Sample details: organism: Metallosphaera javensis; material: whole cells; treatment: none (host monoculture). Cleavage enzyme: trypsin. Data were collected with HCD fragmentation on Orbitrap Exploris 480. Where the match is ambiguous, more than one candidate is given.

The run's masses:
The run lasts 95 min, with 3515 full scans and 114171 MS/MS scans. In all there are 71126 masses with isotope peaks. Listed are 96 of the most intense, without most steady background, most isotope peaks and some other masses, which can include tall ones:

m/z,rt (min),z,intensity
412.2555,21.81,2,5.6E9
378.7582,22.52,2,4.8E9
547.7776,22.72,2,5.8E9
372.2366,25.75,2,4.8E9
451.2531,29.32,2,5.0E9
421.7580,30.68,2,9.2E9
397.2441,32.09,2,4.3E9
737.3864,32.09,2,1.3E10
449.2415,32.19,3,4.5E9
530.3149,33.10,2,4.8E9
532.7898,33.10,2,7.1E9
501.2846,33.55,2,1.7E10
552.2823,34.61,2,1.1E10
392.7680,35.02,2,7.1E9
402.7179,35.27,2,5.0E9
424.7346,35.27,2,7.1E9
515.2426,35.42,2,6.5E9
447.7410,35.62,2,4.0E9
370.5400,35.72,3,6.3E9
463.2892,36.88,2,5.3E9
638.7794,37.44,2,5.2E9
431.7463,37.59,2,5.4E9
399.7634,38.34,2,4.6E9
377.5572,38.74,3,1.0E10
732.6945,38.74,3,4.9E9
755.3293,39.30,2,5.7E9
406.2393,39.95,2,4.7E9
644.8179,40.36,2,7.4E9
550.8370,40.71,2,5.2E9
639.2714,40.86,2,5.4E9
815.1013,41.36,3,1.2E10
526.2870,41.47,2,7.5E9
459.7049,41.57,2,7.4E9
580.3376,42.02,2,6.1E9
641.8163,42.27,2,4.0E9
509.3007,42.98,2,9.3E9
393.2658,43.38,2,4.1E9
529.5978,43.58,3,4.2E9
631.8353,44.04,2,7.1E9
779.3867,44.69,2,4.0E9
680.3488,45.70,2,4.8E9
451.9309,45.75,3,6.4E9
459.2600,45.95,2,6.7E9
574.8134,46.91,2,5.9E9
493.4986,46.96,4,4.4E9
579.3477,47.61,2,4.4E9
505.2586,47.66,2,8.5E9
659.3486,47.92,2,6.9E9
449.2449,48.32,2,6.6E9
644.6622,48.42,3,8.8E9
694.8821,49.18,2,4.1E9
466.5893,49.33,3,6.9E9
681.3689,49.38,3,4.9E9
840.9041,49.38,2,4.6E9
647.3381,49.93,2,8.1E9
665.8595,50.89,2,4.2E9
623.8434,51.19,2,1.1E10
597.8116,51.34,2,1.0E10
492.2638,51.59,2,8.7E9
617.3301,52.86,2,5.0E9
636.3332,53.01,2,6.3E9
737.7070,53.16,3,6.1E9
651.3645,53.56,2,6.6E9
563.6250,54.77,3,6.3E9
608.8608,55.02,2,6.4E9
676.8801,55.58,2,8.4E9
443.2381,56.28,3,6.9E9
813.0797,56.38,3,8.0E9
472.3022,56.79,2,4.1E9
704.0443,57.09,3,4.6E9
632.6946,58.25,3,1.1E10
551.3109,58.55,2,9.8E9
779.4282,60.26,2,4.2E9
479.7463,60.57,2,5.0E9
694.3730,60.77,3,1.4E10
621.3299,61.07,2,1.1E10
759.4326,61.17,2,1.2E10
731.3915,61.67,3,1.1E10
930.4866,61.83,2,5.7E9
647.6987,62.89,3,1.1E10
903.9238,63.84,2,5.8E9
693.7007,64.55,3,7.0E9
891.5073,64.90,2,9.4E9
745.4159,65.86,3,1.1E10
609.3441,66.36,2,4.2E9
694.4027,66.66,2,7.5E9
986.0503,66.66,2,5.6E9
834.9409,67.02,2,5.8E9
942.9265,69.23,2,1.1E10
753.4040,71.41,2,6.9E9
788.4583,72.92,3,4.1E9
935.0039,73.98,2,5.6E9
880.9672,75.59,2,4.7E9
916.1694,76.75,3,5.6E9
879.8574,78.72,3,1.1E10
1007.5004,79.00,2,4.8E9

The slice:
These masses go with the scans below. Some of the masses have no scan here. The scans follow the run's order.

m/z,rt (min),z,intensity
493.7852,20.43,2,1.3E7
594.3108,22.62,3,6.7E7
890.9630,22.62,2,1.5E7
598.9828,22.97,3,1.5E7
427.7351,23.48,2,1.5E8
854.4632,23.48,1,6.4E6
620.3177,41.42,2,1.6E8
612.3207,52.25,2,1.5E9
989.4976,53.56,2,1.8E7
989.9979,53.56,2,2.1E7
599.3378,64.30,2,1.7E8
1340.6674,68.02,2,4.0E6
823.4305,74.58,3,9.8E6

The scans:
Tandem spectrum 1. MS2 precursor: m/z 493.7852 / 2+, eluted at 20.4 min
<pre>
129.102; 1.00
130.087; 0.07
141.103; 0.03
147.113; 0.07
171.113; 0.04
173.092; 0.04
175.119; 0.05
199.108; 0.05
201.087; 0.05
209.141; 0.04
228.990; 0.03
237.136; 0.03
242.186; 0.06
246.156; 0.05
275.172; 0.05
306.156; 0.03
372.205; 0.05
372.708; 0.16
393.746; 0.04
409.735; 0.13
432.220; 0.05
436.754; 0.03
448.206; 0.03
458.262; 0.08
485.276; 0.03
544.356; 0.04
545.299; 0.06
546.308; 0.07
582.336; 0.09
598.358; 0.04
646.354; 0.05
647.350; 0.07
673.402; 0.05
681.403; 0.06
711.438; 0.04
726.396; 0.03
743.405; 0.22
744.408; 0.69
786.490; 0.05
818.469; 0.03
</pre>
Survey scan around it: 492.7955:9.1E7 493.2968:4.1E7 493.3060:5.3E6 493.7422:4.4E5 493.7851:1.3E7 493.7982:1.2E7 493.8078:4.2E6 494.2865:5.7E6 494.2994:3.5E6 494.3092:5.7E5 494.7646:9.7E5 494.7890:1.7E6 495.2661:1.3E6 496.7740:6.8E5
Proposed sequence: AELELQKR - strong, 90%
Marked peaks: 458.262 [y7(2+)], 673.402 [y5], 175.119 [y1], 786.490 [y6], 201.087 [b2], 173.092 [a2], 393.746 [y6(2+)], 544.356 [y4], 485.276 [precursor-NH3(2+)]

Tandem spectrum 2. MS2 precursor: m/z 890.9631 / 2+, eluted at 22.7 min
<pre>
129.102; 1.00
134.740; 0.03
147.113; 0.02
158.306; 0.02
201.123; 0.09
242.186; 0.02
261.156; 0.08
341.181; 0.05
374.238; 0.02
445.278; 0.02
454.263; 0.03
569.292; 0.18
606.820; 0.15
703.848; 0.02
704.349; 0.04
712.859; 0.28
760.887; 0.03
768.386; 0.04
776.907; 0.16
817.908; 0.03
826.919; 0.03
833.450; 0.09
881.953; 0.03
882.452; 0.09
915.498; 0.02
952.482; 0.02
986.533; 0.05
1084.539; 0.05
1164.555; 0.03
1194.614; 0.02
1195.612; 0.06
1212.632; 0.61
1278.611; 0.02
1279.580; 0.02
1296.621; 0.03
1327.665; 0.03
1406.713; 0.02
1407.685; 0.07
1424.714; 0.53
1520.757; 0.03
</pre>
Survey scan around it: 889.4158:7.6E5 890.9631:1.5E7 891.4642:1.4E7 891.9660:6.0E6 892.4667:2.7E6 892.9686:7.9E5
Proposed sequence: DIKPDPEAGRQEAINK - very strong, 99%
Marked peaks: 129.102 [y1-H2O], 1212.632 [y11], 1424.714 [y13], 712.859 [y13(2+)], 569.292 [b5], 776.907 [y14(2+)], 606.820 [y11(2+)], 833.450 [y15(2+)], 882.452 [precursor-NH3(2+)], 201.123 [a2], 261.156 [y2], 1407.685 [b13], 1195.612 [y11-NH3], 341.181 [internal KPD], 986.533 [y9], 704.349 [b13(2+)], 768.386 [y14-NH3(2+)], 454.263 [b4], 1520.757 [b14], 760.887 [b14(2+)], 1327.665 [y12], 817.908 [b15(2+)], 881.953 [precursor-H2O(2+)], 374.238 [y3], 1194.614 [y11-H2O], 242.186 [internal IK], 445.278 [y4], 915.498 [y8], 147.113 [y1], 1406.713 [y13-H2O], 703.848 [y13-H2O(2+)]

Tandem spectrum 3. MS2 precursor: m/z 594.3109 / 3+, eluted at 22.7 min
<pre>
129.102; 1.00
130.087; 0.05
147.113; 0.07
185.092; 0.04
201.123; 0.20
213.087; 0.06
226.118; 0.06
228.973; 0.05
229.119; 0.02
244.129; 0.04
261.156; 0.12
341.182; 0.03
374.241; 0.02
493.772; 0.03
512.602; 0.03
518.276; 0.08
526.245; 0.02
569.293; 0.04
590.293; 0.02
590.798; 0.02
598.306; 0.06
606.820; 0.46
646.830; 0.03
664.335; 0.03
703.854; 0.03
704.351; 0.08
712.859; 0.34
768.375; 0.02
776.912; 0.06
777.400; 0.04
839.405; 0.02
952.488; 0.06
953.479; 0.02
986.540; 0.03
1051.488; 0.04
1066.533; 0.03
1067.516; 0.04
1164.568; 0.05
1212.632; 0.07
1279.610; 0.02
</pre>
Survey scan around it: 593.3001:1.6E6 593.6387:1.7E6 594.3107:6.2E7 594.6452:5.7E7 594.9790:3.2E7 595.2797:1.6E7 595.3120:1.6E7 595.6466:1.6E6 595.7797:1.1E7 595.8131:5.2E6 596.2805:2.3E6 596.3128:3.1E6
Same neutral mass as scan 2, in a different charge state and at about the same time. Recurring here: scan 2's y1, y2, y3, y9, y11, y11(2+), y13(2+) and y14(2+).
Proposed sequence: DIKPDPEAGRQEAINK - very strong, 99%
Marked peaks: 129.102 [y1-H2O], 606.820 [y11(2+)], 712.859 [y13(2+)], 201.123 [a2], 261.156 [y2], 518.276 [y14(3+)], 704.351 [b13(2+)], 1212.632 [y11], 147.113 [y1], 598.306 [y11-NH3(2+)], 213.087 [internal PD], 776.912 [y14(2+)], 130.087 [y1-NH3], 185.092 [internal PD-CO], 569.293 [b5], 244.129 [y2-NH3], 341.182 [internal KPD], 703.854 [y13-H2O(2+)], 664.335 [y12(2+)], 493.772 [y9(2+)], 986.540 [y9], 229.119 [b2], 374.241 [y3]

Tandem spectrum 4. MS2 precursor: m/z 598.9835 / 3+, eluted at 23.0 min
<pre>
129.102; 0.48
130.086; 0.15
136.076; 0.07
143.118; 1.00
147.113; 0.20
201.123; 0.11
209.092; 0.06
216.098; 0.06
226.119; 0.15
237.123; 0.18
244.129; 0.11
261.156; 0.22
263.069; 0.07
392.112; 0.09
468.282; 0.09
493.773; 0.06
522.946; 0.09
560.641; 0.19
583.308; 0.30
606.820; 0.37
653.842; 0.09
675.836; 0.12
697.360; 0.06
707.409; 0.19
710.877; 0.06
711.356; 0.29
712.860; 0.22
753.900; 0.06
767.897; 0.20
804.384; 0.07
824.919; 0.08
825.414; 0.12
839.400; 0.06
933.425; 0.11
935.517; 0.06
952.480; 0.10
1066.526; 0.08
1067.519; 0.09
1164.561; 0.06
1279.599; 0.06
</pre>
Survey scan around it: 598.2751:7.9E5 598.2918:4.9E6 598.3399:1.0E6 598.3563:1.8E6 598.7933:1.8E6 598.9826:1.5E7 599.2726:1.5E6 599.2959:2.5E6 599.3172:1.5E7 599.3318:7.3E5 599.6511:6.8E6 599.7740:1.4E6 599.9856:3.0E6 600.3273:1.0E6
Compared with scan 2, this peptide measures about 14.02 Da heavier. The peaks in common include that scan's y1, y2, y11(2+) and y13(2+). Moved by the same mass, divided by the ion's charge: that scan's b4 to 468.282, b5 to 583.308, b13(2+) to 711.356, b14(2+) to 767.897, b15(2+) to 824.919.
Proposed sequence: DIK(me)PDPEAGRQEAINK - weak, 55% or D(me)IKPDPEAGRQEAINK - very weak, 35%
Localization is not certain.
Marked peaks under the best match: 129.102 [y1-H2O], 606.820 [y11(2+)], 583.308 [b5], 711.356 [b13(2+)], 712.860 [y13(2+)], 261.156 [y2], 147.113 [y1], 767.897 [b14(2+)], 560.641 [y15(3+)], 130.086 [y1-NH3], 825.414 [b15(2+)+i], 675.836 [b12(2+)], 201.123 [a2], 244.129 [y2-NH3], 468.282 [b4], 522.946 [y14(3+)], 824.919 [b15(2+)], 493.773 [y9(2+)]

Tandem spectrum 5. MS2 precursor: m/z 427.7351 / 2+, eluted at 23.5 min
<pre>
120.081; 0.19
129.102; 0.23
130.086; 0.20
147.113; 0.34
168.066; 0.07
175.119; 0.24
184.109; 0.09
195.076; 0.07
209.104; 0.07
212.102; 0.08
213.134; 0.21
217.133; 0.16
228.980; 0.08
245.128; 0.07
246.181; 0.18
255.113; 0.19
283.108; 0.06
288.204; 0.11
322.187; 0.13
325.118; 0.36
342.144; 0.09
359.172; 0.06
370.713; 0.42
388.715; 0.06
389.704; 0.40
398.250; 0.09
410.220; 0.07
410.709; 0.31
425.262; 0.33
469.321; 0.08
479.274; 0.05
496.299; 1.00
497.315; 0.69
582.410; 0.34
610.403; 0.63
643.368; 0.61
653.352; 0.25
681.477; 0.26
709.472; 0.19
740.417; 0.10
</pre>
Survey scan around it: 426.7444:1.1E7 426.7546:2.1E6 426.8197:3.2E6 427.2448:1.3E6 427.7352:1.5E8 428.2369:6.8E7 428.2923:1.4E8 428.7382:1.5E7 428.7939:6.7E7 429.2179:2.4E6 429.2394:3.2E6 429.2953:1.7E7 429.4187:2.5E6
Proposed sequence: NPFAHIR - very strong, 99%
Marked peaks: 496.299 [y4], 643.368 [y5], 370.713 [y6(2+)], 425.262 [y3], 175.119 [y1], 120.081 [F immonium], 322.187 [y5(2+)], 288.204 [y2], 740.417 [y6], 184.109 [a2], 342.144 [b3-NH3], 212.102 [b2], 195.076 [b2-NH3], 359.172 [b3], 479.274 [y4-NH3]

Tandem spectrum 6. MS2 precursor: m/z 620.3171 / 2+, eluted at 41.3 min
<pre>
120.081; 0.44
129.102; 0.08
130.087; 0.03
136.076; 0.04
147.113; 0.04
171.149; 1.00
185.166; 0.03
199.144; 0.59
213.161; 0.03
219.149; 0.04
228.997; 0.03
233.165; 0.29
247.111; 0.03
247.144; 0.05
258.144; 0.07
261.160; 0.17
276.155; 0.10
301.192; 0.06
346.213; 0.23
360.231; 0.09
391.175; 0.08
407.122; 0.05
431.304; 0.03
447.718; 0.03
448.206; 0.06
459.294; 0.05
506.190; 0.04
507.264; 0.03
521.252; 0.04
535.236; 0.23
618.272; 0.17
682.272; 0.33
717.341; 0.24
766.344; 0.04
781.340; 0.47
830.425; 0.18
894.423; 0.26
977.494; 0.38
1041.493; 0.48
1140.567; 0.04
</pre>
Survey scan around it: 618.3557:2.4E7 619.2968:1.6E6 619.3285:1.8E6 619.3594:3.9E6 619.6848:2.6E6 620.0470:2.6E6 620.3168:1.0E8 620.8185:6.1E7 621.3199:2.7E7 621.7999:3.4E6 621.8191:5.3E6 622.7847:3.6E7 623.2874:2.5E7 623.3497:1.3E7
Proposed sequence: VVFLVM(ox)SGDEK - very strong, 99%
Marked peaks: 171.149 [a2], 199.144 [b2], 1041.493 [y9], 781.340 [y7], 120.081 [F immonium], 977.494 [y9-CH4SO], 682.272 [y6], 233.165 [internal FL-CO], 894.423 [y8], 717.341 [y7-CH4SO], 535.236 [y5], 346.213 [b3], 830.425 [y8-CH4SO], 261.160 [internal FL], 618.272 [y6-CH4SO], 276.155 [y2], 360.231 [internal VFL], 129.102 [y1-H2O], 258.144 [y2-H2O], 448.206 [y4], 407.122 [internal M(ox)SGD], 247.144 [internal VF], 459.294 [b4], 219.149 [internal VF-CO], 1140.567 [y10], 521.252 [y9(2+)], 147.113 [y1], 247.111 [internal VM(ox)], 130.087 [y1-NH3], 431.304 [a4], 185.166 [internal LV-CO], 447.718 [y8(2+)], 507.264 [internal FLVM(ox)], 213.161 [internal LV]

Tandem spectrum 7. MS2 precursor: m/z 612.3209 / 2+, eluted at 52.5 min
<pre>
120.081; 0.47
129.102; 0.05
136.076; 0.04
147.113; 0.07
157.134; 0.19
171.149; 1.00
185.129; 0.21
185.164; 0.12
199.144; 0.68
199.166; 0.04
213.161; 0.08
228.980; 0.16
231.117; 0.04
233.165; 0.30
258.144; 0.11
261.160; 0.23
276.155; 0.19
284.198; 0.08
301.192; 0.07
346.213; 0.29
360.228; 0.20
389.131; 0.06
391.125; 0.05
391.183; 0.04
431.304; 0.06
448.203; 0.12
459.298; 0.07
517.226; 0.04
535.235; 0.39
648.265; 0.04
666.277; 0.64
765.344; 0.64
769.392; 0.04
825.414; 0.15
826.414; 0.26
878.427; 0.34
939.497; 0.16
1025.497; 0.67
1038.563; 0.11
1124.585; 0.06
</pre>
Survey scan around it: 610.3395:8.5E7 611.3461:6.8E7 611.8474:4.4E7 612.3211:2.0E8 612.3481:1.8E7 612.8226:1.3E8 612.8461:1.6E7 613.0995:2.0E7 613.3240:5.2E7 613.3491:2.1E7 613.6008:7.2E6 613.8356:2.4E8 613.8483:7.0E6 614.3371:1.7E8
Relative to scan 6, this peptide measures about 15.99 Da lighter. Recurring here: that scan's b2, b3, b4, y1, y2, y4 and y5. Moved by the same mass: scan 6's y6 to 666.277, y7 to 765.344, y8 to 878.427, y9 to 1025.497.
Proposed sequence: VVFLVMSGDEK - very strong, 99%
Marked peaks: 171.149 [a2], 199.144 [b2], 1025.497 [y9], 666.277 [y6], 765.344 [y7], 120.081 [F immonium], 535.235 [y5], 878.427 [y8], 233.165 [internal FL-CO], 346.213 [b3], 261.160 [internal FL], 360.228 [internal VFL], 276.155 [y2], 448.203 [y4], 185.164 [internal LV-CO], 258.144 [y2-H2O], 213.161 [internal LV], 147.113 [y1], 459.298 [b4], 431.304 [a4], 389.131 [internal SGDE], 391.125 [internal MSGD], 129.102 [y1-H2O], 517.226 [y5-H2O], 231.117 [internal VM], 391.183 [y3], 648.265 [y6-H2O]

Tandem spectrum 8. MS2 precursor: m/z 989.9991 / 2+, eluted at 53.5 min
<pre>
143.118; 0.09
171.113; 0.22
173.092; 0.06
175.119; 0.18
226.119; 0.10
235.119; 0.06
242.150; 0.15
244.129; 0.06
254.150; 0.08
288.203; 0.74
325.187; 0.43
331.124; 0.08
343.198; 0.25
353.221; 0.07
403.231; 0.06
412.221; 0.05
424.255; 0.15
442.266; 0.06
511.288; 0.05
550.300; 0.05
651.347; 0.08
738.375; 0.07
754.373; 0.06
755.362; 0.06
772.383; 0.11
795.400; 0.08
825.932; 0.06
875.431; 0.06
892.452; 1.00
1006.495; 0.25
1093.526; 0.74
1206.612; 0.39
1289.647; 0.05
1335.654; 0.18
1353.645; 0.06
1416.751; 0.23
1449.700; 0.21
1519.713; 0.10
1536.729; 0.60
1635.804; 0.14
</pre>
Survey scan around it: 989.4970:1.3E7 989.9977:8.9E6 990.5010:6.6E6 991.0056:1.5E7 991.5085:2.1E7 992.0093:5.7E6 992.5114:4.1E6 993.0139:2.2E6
Proposed sequence: VAATVSNEISNPGSTFDIR with an M+1 precursor - very strong, 99%
Marked peaks: 892.452 [y8], 1093.526 [y10], 288.203 [y2], 1536.729 [y14], 325.187 [b4-H2O], 1206.612 [y11], 343.198 [b4], 1006.495 [y9], 171.113 [b2], 1449.700 [y13], 1335.654 [y12], 175.119 [y1], 242.150 [b3], 424.255 [b5-H2O], 1635.804 [y15], 772.383 [b8], 226.119 [internal AAT-H2O], 1519.713 [y14-NH3], 143.118 [a2], 331.124 [internal SNE], 795.400 [y7], 651.347 [y5], 738.375 [y6], 244.129 [internal AAT], 442.266 [b5], 754.373 [b8-H2O], 173.092 [internal AT], 755.362 [b8-NH3], 875.431 [y8-NH3], 403.231 [y3], 412.221 [internal ISNP], 511.288 [b6-H2O], 550.300 [y4]

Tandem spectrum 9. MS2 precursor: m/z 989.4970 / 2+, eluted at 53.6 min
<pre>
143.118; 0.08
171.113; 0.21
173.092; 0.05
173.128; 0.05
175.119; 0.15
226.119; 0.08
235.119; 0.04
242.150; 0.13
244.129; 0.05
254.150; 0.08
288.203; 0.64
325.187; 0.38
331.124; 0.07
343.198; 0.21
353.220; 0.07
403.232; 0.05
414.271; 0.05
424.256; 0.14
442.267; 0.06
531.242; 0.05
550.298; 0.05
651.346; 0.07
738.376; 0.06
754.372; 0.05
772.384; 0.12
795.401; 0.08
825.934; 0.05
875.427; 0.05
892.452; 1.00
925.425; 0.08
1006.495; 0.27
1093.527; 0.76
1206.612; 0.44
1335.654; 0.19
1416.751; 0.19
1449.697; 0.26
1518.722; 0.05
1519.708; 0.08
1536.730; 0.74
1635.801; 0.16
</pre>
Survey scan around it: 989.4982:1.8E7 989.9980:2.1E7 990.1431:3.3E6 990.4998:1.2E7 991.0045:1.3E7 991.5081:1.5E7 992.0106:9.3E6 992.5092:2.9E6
Proposed sequence: VAATVSNEISNPGSTFDIR - very strong, 99%
Marked peaks: 892.452 [y8], 1093.527 [y10], 1536.730 [y14], 288.203 [y2], 1206.612 [y11], 325.187 [b4-H2O], 1006.495 [y9], 1449.697 [y13], 343.198 [b4], 171.113 [b2], 1335.654 [y12], 1635.801 [y15], 175.119 [y1], 424.256 [b5-H2O], 242.150 [b3], 772.384 [b8], 226.119 [internal AAT-H2O], 1519.708 [y14-NH3], 143.118 [a2], 795.401 [y7], 651.346 [y5], 331.124 [internal SNE], 738.376 [y6], 442.267 [b5], 1518.722 [y14-H2O], 754.372 [b8-H2O], 244.129 [internal AAT], 414.271 [a5], 550.298 [y4], 403.232 [y3], 875.427 [y8-NH3], 173.092 [internal AT]

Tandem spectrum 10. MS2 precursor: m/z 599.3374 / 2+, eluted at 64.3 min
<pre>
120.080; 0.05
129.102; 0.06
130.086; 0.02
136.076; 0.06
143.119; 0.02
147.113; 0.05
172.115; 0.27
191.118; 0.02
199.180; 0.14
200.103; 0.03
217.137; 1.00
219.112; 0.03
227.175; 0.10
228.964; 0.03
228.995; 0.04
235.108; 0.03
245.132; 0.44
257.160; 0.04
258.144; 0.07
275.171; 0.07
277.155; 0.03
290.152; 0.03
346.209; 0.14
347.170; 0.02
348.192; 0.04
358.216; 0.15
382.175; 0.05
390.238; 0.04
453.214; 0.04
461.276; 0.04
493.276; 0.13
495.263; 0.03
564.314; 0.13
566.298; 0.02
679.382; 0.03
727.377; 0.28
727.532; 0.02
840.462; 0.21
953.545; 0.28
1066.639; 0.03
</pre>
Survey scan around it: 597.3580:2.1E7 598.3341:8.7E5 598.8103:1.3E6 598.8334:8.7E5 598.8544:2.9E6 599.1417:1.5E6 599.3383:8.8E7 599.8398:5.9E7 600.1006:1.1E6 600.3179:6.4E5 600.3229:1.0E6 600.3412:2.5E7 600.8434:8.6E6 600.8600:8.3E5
Proposed sequence: MILLYAFAQK - very strong, 99%
Marked peaks: 217.137 [a2], 245.132 [b2], 727.377 [y6], 953.545 [y8], 840.462 [y7], 358.216 [b3], 346.209 [y3], 199.180 [internal IL-CO], 493.276 [y4], 564.314 [y5], 227.175 [internal IL], 275.171 [y2], 258.144 [y2-NH3], 136.076 [Y immonium], 129.102 [y1-H2O], 382.175 [internal YAF], 120.080 [F immonium], 147.113 [y1], 257.160 [y2-H2O], 348.192 [internal LYA], 390.238 [internal LLY], 453.214 [internal YAFA], 461.276 [internal LLYA], 235.108 [internal YA], 495.263 [internal LYAF], 219.112 [internal AF], 200.103 [internal AQ], 1066.639 [y9], 277.155 [internal LY], 290.152 [internal AFA], 130.086 [y1-NH3], 191.118 [internal AF-CO], 347.170 [internal FAQ]

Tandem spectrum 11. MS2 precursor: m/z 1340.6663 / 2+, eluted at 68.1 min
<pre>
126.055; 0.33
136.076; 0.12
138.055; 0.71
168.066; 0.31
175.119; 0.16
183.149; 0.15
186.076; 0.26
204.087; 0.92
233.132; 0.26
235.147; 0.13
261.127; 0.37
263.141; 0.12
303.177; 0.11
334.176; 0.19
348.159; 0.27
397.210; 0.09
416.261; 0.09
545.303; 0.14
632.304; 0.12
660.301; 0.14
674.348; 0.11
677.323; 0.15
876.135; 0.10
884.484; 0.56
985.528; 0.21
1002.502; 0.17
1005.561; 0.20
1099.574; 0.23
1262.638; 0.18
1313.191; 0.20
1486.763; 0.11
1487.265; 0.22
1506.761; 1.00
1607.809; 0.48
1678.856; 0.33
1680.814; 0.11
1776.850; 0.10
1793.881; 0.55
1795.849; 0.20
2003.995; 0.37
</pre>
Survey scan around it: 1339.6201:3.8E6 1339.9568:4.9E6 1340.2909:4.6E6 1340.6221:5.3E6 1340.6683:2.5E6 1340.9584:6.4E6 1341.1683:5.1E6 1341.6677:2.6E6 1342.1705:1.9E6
Proposed sequence: none found

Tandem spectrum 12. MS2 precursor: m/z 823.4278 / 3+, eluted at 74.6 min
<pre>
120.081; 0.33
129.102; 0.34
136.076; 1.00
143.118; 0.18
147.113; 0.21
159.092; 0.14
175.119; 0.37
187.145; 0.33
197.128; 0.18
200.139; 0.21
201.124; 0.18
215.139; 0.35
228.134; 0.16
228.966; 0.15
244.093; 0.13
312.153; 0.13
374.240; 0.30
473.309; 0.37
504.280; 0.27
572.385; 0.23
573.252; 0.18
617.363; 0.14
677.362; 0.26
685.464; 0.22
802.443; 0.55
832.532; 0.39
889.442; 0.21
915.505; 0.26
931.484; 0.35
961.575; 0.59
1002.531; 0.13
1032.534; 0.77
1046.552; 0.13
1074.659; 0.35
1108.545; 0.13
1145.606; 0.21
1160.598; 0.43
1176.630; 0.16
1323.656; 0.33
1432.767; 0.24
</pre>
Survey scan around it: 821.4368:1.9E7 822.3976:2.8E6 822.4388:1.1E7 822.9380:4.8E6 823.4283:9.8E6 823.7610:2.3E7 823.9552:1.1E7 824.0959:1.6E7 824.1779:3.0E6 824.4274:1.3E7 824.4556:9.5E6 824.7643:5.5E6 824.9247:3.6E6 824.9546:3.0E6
Proposed sequence: DITHPIPDLTGYITEGQITLDR - very strong, 99%
Marked peaks: 136.076 [Y immonium], 1032.534 [y9], 802.443 [y7], 1160.598 [b11], 175.119 [y1], 215.139 [internal IT], 931.484 [y8], 187.145 [internal IT-CO], 1323.656 [b12], 504.280 [y4], 677.362 [b6], 889.442 [b8], 197.128 [internal IT-H2O], 201.124 [a2], 617.363 [y5], 1002.531 [b9], 312.153 [b3-H2O]

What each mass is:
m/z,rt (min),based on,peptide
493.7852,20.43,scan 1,AELELQKR
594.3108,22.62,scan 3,DIKPDPEAGRQEAINK
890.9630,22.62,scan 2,DIKPDPEAGRQEAINK
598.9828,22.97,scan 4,DIK(me)PDPEAGRQEAINK (site uncertain)
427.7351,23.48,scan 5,NPFAHIR
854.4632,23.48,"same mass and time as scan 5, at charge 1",NPFAHIR
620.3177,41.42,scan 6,VVFLVM(ox)SGDEK
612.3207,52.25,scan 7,VVFLVMSGDEK
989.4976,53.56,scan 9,VAATVSNEISNPGSTFDIR
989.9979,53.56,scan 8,VAATVSNEISNPGSTFDIR with an M+1 precursor
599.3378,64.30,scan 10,MILLYAFAQK
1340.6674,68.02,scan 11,unknown
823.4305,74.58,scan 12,DITHPIPDLTGYITEGQITLDR